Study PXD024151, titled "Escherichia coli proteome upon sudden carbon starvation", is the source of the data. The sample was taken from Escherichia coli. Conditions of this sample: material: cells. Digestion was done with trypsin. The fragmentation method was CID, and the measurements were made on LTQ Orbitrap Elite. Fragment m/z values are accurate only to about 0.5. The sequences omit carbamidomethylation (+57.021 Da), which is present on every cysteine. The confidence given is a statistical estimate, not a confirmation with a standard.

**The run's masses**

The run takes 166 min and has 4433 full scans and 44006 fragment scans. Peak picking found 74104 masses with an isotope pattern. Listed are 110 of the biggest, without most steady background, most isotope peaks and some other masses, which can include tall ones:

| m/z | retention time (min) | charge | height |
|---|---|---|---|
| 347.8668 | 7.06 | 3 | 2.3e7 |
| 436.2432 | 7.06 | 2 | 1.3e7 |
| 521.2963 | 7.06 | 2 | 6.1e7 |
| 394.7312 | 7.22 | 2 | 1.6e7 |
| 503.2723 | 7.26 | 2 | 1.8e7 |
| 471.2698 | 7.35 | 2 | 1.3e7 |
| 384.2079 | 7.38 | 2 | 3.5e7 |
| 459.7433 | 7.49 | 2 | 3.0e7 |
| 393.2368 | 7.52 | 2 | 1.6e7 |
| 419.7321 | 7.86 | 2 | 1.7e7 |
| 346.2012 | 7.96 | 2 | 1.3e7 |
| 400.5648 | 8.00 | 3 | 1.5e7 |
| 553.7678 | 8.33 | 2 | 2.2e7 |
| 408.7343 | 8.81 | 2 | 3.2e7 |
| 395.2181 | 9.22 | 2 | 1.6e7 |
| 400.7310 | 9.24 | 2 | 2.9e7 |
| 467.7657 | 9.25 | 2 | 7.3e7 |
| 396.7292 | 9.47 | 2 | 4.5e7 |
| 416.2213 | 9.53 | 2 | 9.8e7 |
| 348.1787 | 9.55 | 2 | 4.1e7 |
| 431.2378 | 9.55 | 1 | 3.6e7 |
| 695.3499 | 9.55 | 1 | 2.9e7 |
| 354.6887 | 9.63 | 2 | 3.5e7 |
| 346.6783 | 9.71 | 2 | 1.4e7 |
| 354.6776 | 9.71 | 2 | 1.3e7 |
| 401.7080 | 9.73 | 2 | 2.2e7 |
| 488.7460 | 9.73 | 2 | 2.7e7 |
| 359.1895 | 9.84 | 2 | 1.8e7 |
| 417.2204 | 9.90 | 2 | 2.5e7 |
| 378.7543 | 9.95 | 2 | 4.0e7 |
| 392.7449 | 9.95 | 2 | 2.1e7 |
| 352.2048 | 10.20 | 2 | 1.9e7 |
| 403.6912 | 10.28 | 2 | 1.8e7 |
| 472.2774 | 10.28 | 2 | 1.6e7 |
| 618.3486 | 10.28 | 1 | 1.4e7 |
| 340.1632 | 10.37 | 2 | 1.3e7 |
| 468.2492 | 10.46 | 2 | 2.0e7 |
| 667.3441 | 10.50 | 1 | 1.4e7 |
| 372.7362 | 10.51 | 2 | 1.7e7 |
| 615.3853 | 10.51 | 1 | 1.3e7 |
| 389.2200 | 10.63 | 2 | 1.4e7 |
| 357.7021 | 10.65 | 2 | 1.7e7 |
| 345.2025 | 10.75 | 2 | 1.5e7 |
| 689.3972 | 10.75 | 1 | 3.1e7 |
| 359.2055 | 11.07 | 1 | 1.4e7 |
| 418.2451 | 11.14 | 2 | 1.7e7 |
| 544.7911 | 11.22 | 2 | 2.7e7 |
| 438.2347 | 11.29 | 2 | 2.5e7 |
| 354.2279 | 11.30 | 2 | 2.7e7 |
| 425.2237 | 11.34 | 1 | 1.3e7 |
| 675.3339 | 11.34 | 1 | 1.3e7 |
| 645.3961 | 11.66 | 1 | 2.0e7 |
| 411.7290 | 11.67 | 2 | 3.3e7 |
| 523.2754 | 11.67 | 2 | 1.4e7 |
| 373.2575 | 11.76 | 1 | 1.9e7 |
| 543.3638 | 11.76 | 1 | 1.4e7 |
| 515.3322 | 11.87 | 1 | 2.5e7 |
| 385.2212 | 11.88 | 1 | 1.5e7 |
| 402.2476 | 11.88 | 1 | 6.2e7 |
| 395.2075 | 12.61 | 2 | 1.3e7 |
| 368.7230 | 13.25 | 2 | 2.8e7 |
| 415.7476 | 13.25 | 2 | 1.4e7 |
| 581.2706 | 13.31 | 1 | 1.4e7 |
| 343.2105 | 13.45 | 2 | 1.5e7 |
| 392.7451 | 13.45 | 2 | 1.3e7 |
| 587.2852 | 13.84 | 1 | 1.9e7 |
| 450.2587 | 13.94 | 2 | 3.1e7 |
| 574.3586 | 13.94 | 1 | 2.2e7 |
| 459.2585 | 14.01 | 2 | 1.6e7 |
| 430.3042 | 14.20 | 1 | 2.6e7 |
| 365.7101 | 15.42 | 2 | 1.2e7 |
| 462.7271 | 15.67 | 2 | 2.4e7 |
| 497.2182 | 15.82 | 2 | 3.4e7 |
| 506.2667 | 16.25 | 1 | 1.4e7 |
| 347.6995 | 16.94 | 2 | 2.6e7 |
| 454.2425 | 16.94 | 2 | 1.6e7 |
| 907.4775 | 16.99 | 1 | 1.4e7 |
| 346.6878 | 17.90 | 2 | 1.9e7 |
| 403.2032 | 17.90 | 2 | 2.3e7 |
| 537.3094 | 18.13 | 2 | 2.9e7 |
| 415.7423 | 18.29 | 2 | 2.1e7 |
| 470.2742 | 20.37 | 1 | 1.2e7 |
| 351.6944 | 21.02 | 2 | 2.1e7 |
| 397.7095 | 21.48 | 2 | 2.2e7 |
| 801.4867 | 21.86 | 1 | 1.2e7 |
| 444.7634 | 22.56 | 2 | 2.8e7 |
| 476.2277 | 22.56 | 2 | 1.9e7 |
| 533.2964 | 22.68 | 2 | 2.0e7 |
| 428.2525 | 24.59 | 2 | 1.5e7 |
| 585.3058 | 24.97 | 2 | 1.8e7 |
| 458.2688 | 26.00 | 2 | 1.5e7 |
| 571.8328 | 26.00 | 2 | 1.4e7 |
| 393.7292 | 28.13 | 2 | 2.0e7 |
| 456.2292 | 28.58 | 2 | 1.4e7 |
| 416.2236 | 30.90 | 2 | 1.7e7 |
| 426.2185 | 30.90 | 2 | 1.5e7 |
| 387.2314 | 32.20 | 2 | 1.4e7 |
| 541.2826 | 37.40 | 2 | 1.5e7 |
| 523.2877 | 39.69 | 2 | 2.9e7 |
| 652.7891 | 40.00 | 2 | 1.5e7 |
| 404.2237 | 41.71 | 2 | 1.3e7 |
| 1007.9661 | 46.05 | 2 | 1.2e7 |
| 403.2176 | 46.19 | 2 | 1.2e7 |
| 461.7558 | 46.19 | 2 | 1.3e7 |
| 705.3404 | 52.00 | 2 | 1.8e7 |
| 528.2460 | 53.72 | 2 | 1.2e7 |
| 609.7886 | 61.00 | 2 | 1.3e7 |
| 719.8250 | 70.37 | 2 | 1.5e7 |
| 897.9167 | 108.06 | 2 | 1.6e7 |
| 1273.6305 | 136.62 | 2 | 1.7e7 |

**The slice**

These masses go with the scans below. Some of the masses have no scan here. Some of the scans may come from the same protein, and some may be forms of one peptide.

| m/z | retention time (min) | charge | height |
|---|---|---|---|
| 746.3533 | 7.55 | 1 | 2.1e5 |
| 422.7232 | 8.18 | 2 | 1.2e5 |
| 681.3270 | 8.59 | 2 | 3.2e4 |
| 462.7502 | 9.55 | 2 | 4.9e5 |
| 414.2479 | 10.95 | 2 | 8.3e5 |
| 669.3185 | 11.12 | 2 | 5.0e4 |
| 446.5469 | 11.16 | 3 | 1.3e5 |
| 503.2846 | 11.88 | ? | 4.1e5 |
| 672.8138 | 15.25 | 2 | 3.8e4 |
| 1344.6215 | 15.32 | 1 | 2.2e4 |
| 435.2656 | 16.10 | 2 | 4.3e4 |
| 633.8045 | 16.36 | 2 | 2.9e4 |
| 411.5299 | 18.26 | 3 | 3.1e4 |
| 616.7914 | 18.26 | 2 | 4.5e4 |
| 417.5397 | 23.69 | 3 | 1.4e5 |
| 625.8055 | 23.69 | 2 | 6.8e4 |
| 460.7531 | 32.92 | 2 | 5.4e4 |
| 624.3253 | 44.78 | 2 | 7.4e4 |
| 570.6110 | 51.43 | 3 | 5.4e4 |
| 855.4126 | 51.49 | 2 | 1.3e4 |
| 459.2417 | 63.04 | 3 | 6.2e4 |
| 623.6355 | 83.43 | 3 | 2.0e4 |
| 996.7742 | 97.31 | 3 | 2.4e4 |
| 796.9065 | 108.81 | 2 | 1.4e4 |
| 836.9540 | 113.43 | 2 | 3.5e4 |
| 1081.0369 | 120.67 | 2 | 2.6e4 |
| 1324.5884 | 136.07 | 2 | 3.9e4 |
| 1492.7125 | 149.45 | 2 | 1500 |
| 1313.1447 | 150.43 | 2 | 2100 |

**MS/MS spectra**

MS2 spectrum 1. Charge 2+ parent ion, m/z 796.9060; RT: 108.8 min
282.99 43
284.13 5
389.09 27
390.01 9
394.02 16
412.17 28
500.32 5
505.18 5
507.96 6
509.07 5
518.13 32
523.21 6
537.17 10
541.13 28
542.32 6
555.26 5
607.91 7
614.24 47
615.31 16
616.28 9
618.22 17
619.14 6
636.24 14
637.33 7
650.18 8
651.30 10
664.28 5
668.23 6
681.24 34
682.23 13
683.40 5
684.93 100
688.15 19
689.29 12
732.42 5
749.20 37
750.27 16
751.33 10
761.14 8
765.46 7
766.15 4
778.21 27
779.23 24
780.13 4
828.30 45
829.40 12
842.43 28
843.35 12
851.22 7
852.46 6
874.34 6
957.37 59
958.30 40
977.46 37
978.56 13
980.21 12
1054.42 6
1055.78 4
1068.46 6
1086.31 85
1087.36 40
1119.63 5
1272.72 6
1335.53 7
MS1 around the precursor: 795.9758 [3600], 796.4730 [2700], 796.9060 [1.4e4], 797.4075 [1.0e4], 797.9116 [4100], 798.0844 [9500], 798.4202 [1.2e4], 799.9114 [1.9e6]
Leading candidate: (-17.03)-QIPGKEEFYETLR (0.99)
Source protein: 2,4-dienoyl-CoA reductase [(2E)-enoyl-CoA-producing] (fadH, P42593)
Fragment matches: y3 = 389.09, y4 = 518.13, y5 = 681.24, y6 = 828.30, y7 = 957.37, y8 = 1086.31, y9²⁺ = 607.91, y11²⁺ = 684.93, b6 = 636.24, y4-H2O = 500.32, y5-NH3 = 664.28, y8-H2O = 1068.46, y12-H2O²⁺ = 732.42, b6-H2O = 618.22, y3+i = 390.01, b6+i = 637.33, y5+i = 682.23, y6+i = 829.40, y7+i = 958.30, y8+i = 1087.36

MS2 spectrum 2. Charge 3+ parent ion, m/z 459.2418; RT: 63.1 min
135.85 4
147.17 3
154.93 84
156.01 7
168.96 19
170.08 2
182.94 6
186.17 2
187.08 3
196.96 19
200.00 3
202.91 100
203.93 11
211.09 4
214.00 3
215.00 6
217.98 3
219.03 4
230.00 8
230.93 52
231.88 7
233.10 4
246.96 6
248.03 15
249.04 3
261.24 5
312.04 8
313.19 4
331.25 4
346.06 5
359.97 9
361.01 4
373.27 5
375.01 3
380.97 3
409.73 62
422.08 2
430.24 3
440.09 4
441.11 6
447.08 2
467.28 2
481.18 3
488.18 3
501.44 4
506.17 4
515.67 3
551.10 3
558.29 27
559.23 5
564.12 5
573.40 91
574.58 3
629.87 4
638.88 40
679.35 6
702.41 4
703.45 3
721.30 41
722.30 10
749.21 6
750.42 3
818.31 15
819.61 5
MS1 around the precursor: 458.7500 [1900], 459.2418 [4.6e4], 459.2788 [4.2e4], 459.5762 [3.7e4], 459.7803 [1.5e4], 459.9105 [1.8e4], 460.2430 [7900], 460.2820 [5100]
Leading candidate: VMDTLHQAGYLK (0.99)
Source protein: Biopolymer transport protein ExbD (exbD, P0ABV4)
Fragment matches: y1 = 147.17, y10²⁺ = 573.40, y11²⁺ = 638.88, b2 = 230.93, b3 = 346.06, b4 = 447.08, a2 = 202.91

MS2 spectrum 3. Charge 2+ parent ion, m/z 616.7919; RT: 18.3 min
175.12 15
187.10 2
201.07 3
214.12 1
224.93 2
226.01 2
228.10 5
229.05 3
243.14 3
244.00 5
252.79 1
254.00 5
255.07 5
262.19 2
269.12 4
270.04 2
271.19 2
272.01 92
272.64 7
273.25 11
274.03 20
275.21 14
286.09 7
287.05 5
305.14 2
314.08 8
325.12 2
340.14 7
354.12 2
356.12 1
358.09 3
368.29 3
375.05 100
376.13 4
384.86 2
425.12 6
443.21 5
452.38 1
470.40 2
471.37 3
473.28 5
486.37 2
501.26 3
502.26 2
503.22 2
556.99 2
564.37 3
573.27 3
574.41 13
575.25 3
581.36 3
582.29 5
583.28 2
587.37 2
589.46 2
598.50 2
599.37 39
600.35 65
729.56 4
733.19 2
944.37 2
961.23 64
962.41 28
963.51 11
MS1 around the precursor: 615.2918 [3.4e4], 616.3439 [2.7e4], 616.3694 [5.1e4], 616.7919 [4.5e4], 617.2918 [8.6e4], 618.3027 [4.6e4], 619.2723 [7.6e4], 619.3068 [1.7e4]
Leading candidate: IREMSDNDPR (0.90)
Source protein: Flagellar M-ring protein (fliF, P25798)
Fragment matches: y1 = 175.12, y2 = 272.01, y4 = 501.26, b8 = 961.23, y2-NH3 = 255.07, b5-H2O = 599.37, b5-NH3 = 600.35, b8+i = 962.41

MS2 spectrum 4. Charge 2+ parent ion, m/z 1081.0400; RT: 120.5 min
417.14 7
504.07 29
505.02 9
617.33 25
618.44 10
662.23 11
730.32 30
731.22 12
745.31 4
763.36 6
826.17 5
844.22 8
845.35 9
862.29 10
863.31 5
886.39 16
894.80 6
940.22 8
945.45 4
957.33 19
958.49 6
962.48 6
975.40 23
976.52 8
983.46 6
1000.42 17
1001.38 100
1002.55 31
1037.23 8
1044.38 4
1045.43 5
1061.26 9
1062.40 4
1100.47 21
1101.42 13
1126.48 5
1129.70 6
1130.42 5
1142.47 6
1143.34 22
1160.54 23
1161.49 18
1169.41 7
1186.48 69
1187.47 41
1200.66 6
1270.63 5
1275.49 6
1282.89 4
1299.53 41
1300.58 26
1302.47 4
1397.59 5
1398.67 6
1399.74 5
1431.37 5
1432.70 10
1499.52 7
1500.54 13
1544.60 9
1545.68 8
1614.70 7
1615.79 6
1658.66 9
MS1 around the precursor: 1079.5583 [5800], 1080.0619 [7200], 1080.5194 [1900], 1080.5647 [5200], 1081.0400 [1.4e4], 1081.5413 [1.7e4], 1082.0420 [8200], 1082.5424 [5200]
Leading candidate: M(+15.99)DNGLDTVIGENGVLLSGGQR (0.99)
Source protein: ATP-dependent lipid A-core flippase (msbA, P60753)
Fragment matches: y4 = 417.14, y5 = 504.07, y6 = 617.33, y7 = 730.32, y9 = 886.39, y10 = 1000.42, y12 = 1186.48, y13 = 1299.53, y14 = 1398.67, y16 = 1614.70, b6 = 662.23, b8 = 862.29, b9 = 975.40, b12 = 1275.49, b15 = 1544.60, y10-NH3 = 983.46, y12-NH3 = 1169.41, b7-H2O = 745.31, b8-H2O = 844.22, b8-NH3 = 845.35, b9-H2O = 957.33, b11-H2O = 1143.34, y5+i = 505.02, y6+i = 618.44, y7+i = 731.22, b8+i = 863.31, b9-H2O+i = 958.49, b9+i = 976.52, y12+i = 1187.47, y13+i = 1300.58, y14+i = 1399.74, b15+i = 1545.68, y16+i = 1615.79

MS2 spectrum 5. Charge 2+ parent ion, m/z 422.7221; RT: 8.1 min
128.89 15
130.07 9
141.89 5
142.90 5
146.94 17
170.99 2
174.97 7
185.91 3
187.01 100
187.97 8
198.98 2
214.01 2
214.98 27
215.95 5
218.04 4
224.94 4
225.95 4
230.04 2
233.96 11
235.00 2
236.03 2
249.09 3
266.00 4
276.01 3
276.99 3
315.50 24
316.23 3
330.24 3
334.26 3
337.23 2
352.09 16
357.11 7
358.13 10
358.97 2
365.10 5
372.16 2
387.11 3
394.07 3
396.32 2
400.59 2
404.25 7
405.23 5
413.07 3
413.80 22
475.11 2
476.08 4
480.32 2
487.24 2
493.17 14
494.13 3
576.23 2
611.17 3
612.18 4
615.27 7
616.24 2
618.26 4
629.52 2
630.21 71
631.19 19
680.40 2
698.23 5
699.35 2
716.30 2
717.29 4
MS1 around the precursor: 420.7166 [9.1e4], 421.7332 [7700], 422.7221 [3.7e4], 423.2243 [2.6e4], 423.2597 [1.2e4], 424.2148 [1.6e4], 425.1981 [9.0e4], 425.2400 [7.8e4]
Leading candidate: TIHQMSK (0.99)
Source protein: Uncharacterized transcriptional regulator YjhU (yjhU, P39356)
Fragment matches: y1 = 146.94, y2 = 233.96, y3 = 365.10, y4 = 493.17, y5 = 630.21, y5²⁺ = 315.50, b2 = 214.98, b3 = 352.09, b5 = 611.17, b6 = 698.23, y4-H2O = 475.11, y4-NH3 = 476.08, y5-H2O = 612.18, a2 = 187.01, precursor-H2O²⁺ = 413.80, y4+i = 494.13, y5+i = 631.19, b6+i = 699.35

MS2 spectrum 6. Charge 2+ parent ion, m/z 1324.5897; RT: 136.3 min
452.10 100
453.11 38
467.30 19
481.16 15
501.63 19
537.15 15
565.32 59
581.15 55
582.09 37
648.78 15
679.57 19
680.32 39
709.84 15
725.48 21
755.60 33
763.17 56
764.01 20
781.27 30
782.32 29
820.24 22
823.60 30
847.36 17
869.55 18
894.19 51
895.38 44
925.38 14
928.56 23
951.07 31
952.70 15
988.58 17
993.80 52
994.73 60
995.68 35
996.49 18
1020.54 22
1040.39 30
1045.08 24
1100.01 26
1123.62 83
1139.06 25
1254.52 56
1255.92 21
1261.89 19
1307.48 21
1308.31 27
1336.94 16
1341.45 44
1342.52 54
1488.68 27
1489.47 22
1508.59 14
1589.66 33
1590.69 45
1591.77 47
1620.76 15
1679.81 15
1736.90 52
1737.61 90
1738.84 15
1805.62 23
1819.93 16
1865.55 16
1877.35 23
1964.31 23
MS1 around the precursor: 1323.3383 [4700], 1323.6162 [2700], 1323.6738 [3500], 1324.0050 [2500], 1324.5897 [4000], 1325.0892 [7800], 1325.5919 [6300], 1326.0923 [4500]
Leading candidate: (-17.03)-QPQDIDTMFTFSMEGNNQPTAHR (0.99)
Source protein: NADH-quinone oxidoreductase subunit G (nuoG, P33602)
Fragment matches: y5 = 581.15, y7 = 823.60, y9 = 994.73, y10 = 1123.62, y11 = 1254.52, y12 = 1341.45, y13 = 1488.68, y14 = 1589.66, y15 = 1736.90, b4 = 452.10, b5 = 565.32, b6 = 680.32, b7 = 781.27, b11 = 1307.48, y4-NH3 = 467.30, y16-H2O²⁺ = 925.38, b7-H2O = 763.17, b8-H2O = 894.19, b13-NH3 = 1508.59, a5 = 537.15, b4+i = 453.11, b7-H2O+i = 764.01, y9+i = 995.68

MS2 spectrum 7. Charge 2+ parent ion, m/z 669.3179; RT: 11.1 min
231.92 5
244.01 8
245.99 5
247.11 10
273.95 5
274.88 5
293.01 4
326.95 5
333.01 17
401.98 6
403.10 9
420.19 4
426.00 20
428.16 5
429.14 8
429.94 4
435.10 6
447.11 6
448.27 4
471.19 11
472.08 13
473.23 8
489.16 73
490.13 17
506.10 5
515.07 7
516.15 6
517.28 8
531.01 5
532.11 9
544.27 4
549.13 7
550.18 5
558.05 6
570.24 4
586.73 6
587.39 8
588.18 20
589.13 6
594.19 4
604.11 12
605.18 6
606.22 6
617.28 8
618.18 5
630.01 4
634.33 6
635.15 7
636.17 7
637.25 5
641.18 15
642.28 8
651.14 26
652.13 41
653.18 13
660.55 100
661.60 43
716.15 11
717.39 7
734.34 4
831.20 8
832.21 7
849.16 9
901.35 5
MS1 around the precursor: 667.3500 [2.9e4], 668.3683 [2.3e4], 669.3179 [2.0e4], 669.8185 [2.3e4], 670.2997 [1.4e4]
Leading candidate: QYQNAEDTRGR (0.99)
Source protein: NADH-quinone oxidoreductase subunit G (nuoG, P33602)
Fragment matches: y2 = 231.92, y4 = 489.16, y5 = 604.11, b3 = 420.19, b6 = 734.34, b7 = 849.16, y4-H2O = 471.19, y4-NH3 = 472.08, y8-NH3 = 901.35, b2-H2O = 273.95, b3-H2O = 401.98, b3-NH3 = 403.10, b5-NH3 = 588.18, b7-H2O = 831.20, a4 = 506.10, b6-H2O or y6-NH3 = 716.15, precursor-H2O²⁺ = 660.55, y4+i = 490.13, b5-NH3+i = 589.13

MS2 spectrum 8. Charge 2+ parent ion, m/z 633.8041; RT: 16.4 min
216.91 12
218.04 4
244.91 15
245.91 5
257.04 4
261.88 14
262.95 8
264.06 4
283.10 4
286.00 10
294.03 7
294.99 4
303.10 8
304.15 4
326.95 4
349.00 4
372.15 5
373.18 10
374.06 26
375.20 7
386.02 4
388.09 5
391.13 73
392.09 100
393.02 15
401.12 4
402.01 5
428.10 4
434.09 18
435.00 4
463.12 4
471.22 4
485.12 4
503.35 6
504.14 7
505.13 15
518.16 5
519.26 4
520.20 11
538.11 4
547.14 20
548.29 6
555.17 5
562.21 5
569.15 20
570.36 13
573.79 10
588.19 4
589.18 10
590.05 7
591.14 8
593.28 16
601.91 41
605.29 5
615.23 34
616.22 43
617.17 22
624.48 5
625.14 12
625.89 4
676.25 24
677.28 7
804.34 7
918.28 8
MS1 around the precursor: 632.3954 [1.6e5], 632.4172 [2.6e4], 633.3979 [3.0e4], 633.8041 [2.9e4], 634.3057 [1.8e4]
Leading candidate: M(+15.99)NSNKELMQR (0.99)
Source protein: 4-aminobutyrate aminotransferase GabT (gabT, P22256)
Fragment matches: y2 = 303.10, y3 = 434.09, y4 = 547.14, y5 = 676.25, y6 = 804.34, y7 = 918.28, b2 = 261.88, b3 = 349.00, b4 = 463.12, b5 = 591.14, y2-NH3 = 286.00, b2-NH3 = 244.91, y4+i = 548.29, y5+i = 677.28

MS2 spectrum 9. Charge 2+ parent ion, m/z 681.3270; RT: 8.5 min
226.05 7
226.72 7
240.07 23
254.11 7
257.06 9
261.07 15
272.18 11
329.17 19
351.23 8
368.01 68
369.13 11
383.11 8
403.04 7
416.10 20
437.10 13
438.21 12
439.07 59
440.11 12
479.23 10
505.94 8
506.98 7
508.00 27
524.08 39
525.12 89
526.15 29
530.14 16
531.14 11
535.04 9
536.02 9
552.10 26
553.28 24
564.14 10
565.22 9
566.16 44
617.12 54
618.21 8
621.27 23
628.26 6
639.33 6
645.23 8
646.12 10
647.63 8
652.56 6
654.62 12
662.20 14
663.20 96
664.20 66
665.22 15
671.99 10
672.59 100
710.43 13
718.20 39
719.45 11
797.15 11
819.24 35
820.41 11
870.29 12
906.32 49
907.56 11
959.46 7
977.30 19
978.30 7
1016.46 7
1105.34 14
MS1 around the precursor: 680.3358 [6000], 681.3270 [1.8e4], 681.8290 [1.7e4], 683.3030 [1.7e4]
Leading candidate: QQQASTTSNSGPR (0.99)
Source protein: Flagellar M-ring protein (fliF, P25798)
Fragment matches: y2 = 272.18, y3 = 329.17, y4 = 416.10, y5 = 530.14, y6 = 617.12, y7 = 718.20, y8 = 819.24, y9 = 906.32, y10 = 977.30, y11 = 1105.34, b2 = 257.06, y2-H2O = 254.11, y10-H2O = 959.46, b3-NH3 = 368.01, b4-NH3 = 439.07, b5-H2O = 525.12, precursor-H2O²⁺ = 672.59, b3-NH3+i = 369.13, b4-NH3+i = 440.11, y6+i = 618.21, y8+i = 820.41, y10+i = 978.30

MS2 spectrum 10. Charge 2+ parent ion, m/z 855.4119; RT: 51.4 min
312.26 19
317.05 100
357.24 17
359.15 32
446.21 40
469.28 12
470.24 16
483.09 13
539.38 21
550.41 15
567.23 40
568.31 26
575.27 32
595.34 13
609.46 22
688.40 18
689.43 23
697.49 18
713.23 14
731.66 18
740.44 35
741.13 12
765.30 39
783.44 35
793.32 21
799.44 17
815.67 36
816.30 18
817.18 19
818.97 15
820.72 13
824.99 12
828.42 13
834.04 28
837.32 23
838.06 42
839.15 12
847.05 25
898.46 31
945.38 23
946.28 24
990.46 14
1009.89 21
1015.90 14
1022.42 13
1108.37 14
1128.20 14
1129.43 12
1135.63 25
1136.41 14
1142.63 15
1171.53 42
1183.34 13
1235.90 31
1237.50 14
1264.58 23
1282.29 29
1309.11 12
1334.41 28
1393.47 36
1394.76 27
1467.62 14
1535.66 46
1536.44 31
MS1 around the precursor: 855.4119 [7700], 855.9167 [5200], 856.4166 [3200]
Leading candidate: TEQYSREQIEEAAR (0.99)
Source protein: ATP-dependent lipid A-core flippase (msbA, P60753)
Fragment matches: y3 = 317.05, y4 = 446.21, y5 = 575.27, y6 = 688.40, y7 = 816.30, y8 = 945.38, y12²⁺ = 740.44, b3 = 359.15, b6 = 765.30, b8 = 1022.42, b9 = 1135.63, b10 = 1264.58, b11 = 1393.47, b11²⁺ = 697.49, b13 = 1535.66, y10-NH3 = 1171.53

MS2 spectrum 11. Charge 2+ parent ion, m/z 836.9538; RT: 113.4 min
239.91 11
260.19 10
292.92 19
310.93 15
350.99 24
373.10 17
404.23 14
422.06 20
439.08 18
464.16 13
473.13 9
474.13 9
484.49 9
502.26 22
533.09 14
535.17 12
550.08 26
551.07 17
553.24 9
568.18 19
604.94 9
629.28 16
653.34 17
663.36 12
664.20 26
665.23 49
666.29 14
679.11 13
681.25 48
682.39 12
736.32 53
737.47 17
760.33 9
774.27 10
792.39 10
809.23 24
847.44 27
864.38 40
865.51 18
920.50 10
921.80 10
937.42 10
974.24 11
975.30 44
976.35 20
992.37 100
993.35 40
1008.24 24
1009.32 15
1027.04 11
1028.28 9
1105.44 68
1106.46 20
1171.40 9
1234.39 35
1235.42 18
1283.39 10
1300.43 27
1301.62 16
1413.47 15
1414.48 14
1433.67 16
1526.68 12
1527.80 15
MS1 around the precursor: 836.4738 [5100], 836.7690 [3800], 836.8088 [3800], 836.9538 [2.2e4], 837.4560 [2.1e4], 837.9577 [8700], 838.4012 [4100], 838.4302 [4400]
Leading candidate: (-17.03)-QKAQEIQQAYELIK (0.99)
Source protein: Co-chaperone protein DjlA (djlA, Q7AHS5)
Fragment matches: y2 = 260.19, y3 = 373.10, y4 = 502.26, y5 = 665.23, y6 = 736.32, y7 = 864.38, y8 = 992.37, y9 = 1105.44, y9²⁺ = 553.24, y10 = 1234.39, y12 = 1433.67, b2 = 239.91, b3 = 310.93, b4 = 439.08, b5 = 568.18, b6 = 681.25, b7 = 809.23, b8 = 937.42, b9 = 1008.24, b10 = 1171.40, b11 = 1300.43, b12 = 1413.47, b13 = 1526.68, b4-NH3 = 422.06, b5-H2O = 550.08, b6-NH3 = 664.20, b11-NH3 = 1283.39, y5+i = 666.29, b6+i = 682.39, y6+i = 737.47, y7+i = 865.51, y8+i = 993.35, b9+i = 1009.32, y9+i = 1106.46, y10+i = 1235.42, b11+i = 1301.62, b12+i = 1414.48

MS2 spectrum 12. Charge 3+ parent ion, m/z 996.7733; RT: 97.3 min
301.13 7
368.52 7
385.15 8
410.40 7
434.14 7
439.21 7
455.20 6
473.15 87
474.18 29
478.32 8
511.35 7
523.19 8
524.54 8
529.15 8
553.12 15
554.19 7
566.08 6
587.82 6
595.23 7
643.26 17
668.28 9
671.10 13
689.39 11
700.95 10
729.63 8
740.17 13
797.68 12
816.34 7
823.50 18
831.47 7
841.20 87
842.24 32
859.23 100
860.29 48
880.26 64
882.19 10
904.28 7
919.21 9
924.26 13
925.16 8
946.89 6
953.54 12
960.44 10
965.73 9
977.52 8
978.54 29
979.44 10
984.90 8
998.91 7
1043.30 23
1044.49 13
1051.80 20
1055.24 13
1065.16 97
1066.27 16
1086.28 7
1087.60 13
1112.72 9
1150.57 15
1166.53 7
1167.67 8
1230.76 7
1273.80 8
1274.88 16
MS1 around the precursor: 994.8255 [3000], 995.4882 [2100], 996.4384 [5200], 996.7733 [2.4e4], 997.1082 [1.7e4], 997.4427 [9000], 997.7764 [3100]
Leading candidate: DTPQSCGLPPIEEYKNDYPDDYNEK selected as M+1 (0.45) / DTPQSCGLPPIEEYKN(+0.98)DYPDDYNEK (0.30) / anything else (0.25)
Either deamidation, or the instrument picked a heavier isotope.
Source protein: Glycerol-3-phosphate transporter (glpT, P08194), if the peptide is right
Fragment matches for the first candidate: y4 = 553.12, y5 = 668.28, y7 = 880.26, y8 = 1043.30, y11²⁺ = 700.95, y17²⁺ = 1065.16, y21²⁺ = 1273.80, b5 = 529.15, b8 = 859.23, b11 = 1166.53, b6-H2O = 671.10, b8-H2O = 841.20, y4+i = 554.19, b8-H2O+i = 842.24, b8+i = 860.29, y8+i = 1044.49

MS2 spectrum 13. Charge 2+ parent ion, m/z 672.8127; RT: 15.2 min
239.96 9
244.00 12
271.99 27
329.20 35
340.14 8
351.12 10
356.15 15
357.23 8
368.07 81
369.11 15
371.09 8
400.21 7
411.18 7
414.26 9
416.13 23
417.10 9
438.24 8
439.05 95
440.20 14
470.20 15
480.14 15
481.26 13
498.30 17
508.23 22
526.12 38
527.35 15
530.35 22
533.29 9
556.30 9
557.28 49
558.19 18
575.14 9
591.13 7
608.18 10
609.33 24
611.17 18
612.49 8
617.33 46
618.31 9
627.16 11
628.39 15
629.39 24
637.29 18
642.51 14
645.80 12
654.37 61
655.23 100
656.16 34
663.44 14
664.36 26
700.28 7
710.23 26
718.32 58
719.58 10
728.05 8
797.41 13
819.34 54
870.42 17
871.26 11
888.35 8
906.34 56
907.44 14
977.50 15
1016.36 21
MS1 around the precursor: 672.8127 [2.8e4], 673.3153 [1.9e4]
Against scan 9, the neutral mass is about 17.03 Da lighter. Shared peaks include that scan's y2, y3, y4, y7, y8, y9 and y10. Shifted by that mass: scan 9's b2 to 239.96.
Leading candidate: (-17.03)-QQQASTTSNSGPR (0.99)
Source protein: Flagellar M-ring protein (fliF, P25798)
Fragment matches: y2 = 271.99, y3 = 329.20, y4 = 416.13, y7 = 718.32, y8 = 819.34, y9 = 906.34, y10 = 977.50, b2 = 239.96, b3 = 368.07, b4 = 439.05, b5 = 526.12, b6 = 627.16, b10 = 1016.36, y9-H2O = 888.35, b5-H2O = 508.23, b7-H2O = 710.23, a3 = 340.14, a4 = 411.18, y6 or y12²⁺ = 617.33, b3+i = 369.11, b4+i = 440.20, y9+i = 907.44

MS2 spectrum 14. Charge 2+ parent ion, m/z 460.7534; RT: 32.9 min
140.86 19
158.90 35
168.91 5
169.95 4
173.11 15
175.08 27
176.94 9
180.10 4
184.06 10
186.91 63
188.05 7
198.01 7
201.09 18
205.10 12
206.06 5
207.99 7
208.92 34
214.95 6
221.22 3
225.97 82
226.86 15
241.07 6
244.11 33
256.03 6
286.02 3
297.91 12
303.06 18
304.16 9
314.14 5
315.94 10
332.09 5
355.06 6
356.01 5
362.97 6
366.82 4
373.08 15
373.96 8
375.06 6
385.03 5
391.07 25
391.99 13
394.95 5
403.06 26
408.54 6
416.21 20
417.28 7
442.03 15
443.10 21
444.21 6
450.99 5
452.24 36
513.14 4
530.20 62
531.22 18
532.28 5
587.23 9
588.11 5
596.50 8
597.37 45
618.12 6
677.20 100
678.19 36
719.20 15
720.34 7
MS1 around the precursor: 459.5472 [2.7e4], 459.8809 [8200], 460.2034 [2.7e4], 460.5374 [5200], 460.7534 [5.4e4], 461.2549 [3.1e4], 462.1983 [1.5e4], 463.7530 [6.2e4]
Leading candidate: DKFNLQR (0.99)
Source protein: Uncharacterized transcriptional regulator YjhU (yjhU, P39356)
Fragment matches: y1 = 175.08, y2 = 303.06, y3 = 416.21, y4 = 530.20, y5 = 677.20, y6²⁺ = 403.06, b2 = 244.11, b3 = 391.07, y2-NH3 = 286.02, y4-NH3 = 513.14, b2-H2O = 225.97, b3-H2O = 373.08, y3+i = 417.28, y4+i = 531.22, y5+i = 678.19

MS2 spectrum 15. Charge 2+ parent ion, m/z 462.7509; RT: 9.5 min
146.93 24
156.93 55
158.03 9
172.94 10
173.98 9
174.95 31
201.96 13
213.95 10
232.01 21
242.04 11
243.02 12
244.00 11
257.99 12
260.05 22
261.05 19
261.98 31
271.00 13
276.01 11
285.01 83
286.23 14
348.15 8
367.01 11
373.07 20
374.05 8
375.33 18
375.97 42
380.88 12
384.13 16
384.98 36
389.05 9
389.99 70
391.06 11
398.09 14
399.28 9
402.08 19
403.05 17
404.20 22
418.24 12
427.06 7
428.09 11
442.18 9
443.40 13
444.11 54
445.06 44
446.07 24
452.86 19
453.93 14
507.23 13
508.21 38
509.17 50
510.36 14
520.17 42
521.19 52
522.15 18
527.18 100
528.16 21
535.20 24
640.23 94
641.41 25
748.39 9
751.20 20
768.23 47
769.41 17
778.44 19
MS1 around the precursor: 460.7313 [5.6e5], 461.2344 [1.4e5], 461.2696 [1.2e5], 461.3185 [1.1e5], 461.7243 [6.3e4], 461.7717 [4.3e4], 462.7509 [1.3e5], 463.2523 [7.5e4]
Leading candidate: GVQLHNEK (0.99)
Source protein: Ribosomal small subunit pseudouridine synthase A (rsuA, P0AA45)
Fragment matches: y1 = 146.93, y2 = 276.01, y3 = 389.99, y4 = 527.18, y5 = 640.23, y6 = 768.23, b2 = 156.93, b3 = 285.01, b4 = 398.09, b5 = 535.20, y2-H2O = 257.99, y3-NH3 = 373.07, y6-NH3 = 751.20, y3+i = 391.06, y4+i = 528.16, y5+i = 641.41, y6+i = 769.41

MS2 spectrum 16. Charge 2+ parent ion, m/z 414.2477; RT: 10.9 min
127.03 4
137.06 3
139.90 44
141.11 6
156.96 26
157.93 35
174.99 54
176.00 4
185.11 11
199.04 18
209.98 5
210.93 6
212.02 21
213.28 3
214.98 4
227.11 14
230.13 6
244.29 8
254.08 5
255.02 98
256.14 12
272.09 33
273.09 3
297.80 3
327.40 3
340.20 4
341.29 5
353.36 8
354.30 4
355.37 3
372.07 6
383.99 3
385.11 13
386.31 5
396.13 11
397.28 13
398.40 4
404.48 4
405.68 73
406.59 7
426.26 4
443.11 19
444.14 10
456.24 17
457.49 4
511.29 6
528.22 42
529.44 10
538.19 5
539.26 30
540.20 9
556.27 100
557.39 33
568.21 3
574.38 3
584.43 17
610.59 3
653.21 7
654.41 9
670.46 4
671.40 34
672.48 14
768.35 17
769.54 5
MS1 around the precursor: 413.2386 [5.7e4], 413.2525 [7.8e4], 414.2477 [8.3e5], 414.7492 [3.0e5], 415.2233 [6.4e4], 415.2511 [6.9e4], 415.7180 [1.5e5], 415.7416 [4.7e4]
Leading candidate: RSQAIPR (0.99)
Source protein: 4-aminobutyrate aminotransferase GabT (gabT, P22256)
Fragment matches: y1 = 174.99, y2 = 272.09, y3 = 385.11, y4 = 456.24, y5 = 584.43, y6 = 671.40, b3 = 372.07, b4 = 443.11, b5 = 556.27, y1-H2O = 156.96, y2-H2O = 254.08, b2-NH3 = 227.11, b4-NH3 = 426.26, b5-H2O = 538.19, b5+i = 557.39, y6+i = 672.48

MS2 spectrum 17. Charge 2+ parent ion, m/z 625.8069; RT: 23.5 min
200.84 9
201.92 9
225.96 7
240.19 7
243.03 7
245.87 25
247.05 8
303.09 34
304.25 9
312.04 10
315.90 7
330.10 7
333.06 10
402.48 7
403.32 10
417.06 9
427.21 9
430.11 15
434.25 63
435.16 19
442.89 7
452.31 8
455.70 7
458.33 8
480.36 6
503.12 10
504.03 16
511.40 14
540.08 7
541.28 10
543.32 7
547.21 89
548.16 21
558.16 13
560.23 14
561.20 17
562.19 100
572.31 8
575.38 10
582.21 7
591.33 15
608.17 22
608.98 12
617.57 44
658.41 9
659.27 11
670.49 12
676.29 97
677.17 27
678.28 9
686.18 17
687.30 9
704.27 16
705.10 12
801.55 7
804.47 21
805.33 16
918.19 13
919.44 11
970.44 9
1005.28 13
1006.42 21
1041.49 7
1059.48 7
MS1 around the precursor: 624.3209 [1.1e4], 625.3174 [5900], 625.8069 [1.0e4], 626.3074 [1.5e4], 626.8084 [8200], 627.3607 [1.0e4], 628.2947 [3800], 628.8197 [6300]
Relative to scan 8, this peptide measures about 15.99 Da lighter. The peaks in common include that scan's y2, y3, y4, y5, y6 and y7. Shifted by that mass: scan 8's b2 to 245.87, b3 to 333.06, b5 to 575.38.
Leading candidate: MNSNKELMQR (0.99)
Source protein: 4-aminobutyrate aminotransferase GabT (gabT, P22256)
Fragment matches: y2 = 303.09, y3 = 434.25, y4 = 547.21, y5 = 676.29, y6 = 804.47, y7 = 918.19, y8 = 1005.28, y8²⁺ = 503.12, y9²⁺ = 560.23, b2 = 245.87, b3 = 333.06, b5 = 575.38, b6 = 704.27, y3-NH3 = 417.06, y5-NH3 = 659.27, b3-NH3 = 315.90, b4-NH3 = 430.11, b5-NH3 = 558.16, b6-H2O = 686.18, b9-NH3 = 1059.48, precursor-NH3²⁺ = 617.57, y3+i = 435.16, y4+i = 548.16, y5+i = 677.17, b6-H2O+i = 687.30

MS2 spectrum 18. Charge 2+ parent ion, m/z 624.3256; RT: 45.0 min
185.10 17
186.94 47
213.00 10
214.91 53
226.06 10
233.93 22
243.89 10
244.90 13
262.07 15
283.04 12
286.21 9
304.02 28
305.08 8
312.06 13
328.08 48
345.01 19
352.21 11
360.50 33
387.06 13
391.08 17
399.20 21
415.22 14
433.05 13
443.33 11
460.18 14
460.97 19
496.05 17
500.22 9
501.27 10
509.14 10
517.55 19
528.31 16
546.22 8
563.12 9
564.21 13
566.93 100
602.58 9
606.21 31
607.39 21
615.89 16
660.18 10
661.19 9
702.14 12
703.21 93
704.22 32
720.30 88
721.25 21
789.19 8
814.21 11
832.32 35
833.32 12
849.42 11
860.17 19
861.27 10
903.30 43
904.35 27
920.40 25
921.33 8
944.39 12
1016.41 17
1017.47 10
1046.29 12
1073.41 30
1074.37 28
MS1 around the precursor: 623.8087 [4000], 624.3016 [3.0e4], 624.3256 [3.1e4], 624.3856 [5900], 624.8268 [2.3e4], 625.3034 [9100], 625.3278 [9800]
Leading candidate: DVIAEPYRER (0.99)
Source protein: Homoserine kinase (thrB, P00547)
Fragment matches: y2 = 304.02, y3 = 460.18, y5 = 720.30, y5²⁺ = 360.50, y6 = 849.42, y7 = 920.40, y9²⁺ = 566.93, b2 = 214.91, b3 = 328.08, b4 = 399.20, b8 = 944.39, b9 = 1073.41, y4-NH3 = 606.21, y6-NH3 = 832.32, y7-NH3 = 903.30, y8-NH3 = 1016.41, a2 = 186.94, a5 = 500.22, b5 or b9-H2O²⁺ = 528.31, y5+i = 721.25, y6-NH3+i = 833.32, y7-NH3+i = 904.35, y7+i = 921.33, y8-NH3+i = 1017.47

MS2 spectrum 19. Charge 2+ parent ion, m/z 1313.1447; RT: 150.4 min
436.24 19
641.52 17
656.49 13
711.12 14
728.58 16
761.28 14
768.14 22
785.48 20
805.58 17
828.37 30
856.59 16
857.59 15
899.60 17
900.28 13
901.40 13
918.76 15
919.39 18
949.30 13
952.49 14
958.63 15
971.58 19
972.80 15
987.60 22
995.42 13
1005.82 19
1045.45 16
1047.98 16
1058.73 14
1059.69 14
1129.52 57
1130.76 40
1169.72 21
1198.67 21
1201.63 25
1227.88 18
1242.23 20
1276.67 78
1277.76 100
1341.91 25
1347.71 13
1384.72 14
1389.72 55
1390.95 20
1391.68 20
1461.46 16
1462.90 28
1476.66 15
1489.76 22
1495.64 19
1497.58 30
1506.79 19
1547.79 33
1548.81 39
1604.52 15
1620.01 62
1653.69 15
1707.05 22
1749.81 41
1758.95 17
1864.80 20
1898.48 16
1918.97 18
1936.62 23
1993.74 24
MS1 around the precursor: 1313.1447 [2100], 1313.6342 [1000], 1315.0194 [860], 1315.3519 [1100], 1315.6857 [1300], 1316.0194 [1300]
Leading candidate: unknown

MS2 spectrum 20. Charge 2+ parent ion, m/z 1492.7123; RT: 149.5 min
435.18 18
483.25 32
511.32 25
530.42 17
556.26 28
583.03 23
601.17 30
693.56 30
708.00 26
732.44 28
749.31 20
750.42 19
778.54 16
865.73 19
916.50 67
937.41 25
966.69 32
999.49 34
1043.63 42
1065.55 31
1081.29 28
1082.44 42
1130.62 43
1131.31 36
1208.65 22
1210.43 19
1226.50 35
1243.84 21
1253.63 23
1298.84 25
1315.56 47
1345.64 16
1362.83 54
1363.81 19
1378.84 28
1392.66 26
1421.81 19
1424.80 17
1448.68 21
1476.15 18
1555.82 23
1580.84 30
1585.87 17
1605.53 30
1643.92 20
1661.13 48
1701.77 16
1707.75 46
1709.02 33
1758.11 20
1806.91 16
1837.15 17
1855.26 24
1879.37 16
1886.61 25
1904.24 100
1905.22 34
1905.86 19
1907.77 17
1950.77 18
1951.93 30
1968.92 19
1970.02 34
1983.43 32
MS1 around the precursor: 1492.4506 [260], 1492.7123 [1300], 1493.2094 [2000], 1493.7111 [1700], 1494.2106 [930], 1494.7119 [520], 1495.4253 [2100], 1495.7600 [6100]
Leading candidate: ADNSM(+15.99)FIGNDPVTDETMITALNALTEGK (0.90)
Source protein: Biopolymer transport protein ExbD (exbD, P0ABV4)
Fragment matches: y7 = 732.44, y9 = 916.50, y11 = 1130.62, y13 = 1362.83, y16 = 1707.75, y17 = 1806.91, y18 = 1904.24, b9 = 966.69, b10 = 1081.29, y5-NH3 = 530.42, y13-NH3 = 1345.64, b18-NH3 = 1950.77, y13+i = 1363.81, y18+i = 1905.22

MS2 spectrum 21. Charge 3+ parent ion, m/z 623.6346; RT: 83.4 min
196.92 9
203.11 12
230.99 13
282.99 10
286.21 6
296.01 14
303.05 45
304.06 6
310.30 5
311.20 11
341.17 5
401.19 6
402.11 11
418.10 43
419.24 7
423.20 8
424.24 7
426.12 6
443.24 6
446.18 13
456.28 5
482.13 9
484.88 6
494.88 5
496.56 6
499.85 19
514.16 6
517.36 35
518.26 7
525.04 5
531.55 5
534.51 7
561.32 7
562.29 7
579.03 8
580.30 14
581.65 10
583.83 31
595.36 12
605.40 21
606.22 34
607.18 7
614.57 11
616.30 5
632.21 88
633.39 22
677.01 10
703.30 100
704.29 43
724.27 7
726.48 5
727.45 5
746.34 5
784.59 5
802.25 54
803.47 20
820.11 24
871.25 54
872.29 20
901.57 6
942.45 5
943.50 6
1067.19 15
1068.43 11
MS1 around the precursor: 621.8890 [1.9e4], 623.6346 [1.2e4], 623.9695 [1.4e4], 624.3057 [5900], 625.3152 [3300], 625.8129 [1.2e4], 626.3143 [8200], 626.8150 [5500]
Leading candidate: FYDKEGMPVVADVDQR (0.99)
Source protein: Uncharacterized transcriptional regulator YjhU (yjhU, P39356)
Fragment matches: y2 = 303.05, y3 = 418.10, y4 = 517.36, y5 = 632.21, y6 = 703.30, y7 = 802.25, y7²⁺ = 402.11, y9²⁺ = 499.85, y13³⁺ = 482.13, b3 = 426.12, b7 = 871.25, b10²⁺ = 583.83, b12²⁺ = 677.01, b13²⁺ = 726.48, a2 = 282.99, y3+i = 419.24, y4+i = 518.26, y5+i = 633.39, y6+i = 704.29, b7+i = 872.29

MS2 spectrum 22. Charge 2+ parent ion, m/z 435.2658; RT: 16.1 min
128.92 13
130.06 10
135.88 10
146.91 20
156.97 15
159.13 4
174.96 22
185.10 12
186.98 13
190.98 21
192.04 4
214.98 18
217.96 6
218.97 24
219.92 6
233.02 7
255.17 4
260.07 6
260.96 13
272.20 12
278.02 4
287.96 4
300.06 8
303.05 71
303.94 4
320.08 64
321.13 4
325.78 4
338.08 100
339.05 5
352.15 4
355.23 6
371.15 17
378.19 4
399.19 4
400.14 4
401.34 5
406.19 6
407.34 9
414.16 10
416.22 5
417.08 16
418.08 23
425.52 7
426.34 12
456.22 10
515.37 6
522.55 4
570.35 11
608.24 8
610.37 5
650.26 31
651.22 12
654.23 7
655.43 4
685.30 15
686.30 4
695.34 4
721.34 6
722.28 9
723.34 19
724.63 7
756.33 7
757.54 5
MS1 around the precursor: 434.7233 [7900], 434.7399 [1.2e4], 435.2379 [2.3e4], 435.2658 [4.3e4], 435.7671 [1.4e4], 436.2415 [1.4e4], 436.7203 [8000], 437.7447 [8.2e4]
Leading candidate: LADRPGIK (0.99)
Source protein: L-amino acid N-acetyltransferase AaaT (aaaT, P46854)
Fragment matches: y1 = 146.91, y2 = 260.07, y4 = 414.16, y5 = 570.35, y6 = 685.30, y7 = 756.33, b2 = 185.10, b3 = 300.06, b4 = 456.22, b6 = 610.37, b7 = 723.34, a2 = 156.97, a3 = 272.20, a7 = 695.34, precursor-H2O²⁺ = 426.34, y6+i = 686.30

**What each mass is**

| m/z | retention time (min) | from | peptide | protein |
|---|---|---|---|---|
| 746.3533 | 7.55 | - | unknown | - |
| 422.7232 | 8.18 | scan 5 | TIHQMSK | yjhU |
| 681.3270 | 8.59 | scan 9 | QQQASTTSNSGPR | fliF |
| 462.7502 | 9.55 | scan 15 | GVQLHNEK | rsuA |
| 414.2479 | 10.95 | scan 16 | RSQAIPR | gabT |
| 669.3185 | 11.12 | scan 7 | QYQNAEDTRGR | nuoG |
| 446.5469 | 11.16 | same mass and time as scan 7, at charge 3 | QYQNAEDTRGR | nuoG |
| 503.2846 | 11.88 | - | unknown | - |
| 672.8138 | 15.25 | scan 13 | (-17.03)-QQQASTTSNSGPR | fliF |
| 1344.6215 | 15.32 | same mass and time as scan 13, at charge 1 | (-17.03)-QQQASTTSNSGPR | fliF |
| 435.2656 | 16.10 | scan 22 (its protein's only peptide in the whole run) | LADRPGIK | aaaT (rests on one peptide) |
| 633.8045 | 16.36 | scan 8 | M(+15.99)NSNKELMQR | gabT |
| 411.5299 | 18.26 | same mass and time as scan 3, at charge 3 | IREMSDNDPR | fliF |
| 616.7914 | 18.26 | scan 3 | IREMSDNDPR | fliF |
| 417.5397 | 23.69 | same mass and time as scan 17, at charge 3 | MNSNKELMQR | gabT |
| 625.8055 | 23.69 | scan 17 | MNSNKELMQR | gabT |
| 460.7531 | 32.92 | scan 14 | DKFNLQR | yjhU |
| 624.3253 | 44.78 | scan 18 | DVIAEPYRER | thrB |
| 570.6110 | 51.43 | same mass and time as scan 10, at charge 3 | TEQYSREQIEEAAR | msbA |
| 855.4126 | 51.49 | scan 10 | TEQYSREQIEEAAR | msbA |
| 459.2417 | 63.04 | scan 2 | VMDTLHQAGYLK | exbD |
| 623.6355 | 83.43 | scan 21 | FYDKEGMPVVADVDQR | yjhU |
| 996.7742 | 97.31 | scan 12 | DTPQSCGLPPIEEYKNDYPDDYNEK selected as M+1 (only a guess) | glpT, if the peptide is right |
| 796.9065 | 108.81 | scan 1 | (-17.03)-QIPGKEEFYETLR | fadH |
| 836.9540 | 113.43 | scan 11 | (-17.03)-QKAQEIQQAYELIK | djlA |
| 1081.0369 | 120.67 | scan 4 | M(+15.99)DNGLDTVIGENGVLLSGGQR | msbA |
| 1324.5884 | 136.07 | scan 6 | (-17.03)-QPQDIDTMFTFSMEGNNQPTAHR | nuoG |
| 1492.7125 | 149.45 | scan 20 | ADNSM(+15.99)FIGNDPVTDETMITALNALTEGK | exbD |
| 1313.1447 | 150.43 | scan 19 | unknown | - |

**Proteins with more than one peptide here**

- Scans 2 and 20: 2 peptides of Biopolymer transport protein ExbD (exbD, P0ABV4). These scans cover residues 70-97 and 118-129 of its 141 residues.
- Scans 3, 9 and 13: 2 peptides of Flagellar M-ring protein (fliF, P25798). These scans cover residues 336-348 and 528-537 of its 552 residues.
- Scans 4 and 10: 2 peptides of ATP-dependent lipid A-core flippase (msbA, P60753). These scans cover residues 442-455 and 466-486 of its 582 residues.
- Scans 5, 14 and 21: 3 peptides of Uncharacterized transcriptional regulator YjhU (yjhU, P39356). These scans cover residues 77-83, 131-137 and 256-271 of its 328 residues.
- Scans 6 and 7: 2 peptides of NADH-quinone oxidoreductase subunit G (nuoG, P33602). These scans cover residues 52-62 and 726-748 of its 908 residues.
- Scans 8, 16 and 17: 2 peptides of 4-aminobutyrate aminotransferase GabT (gabT, P22256). These scans cover residues 1-17 of its 426 residues.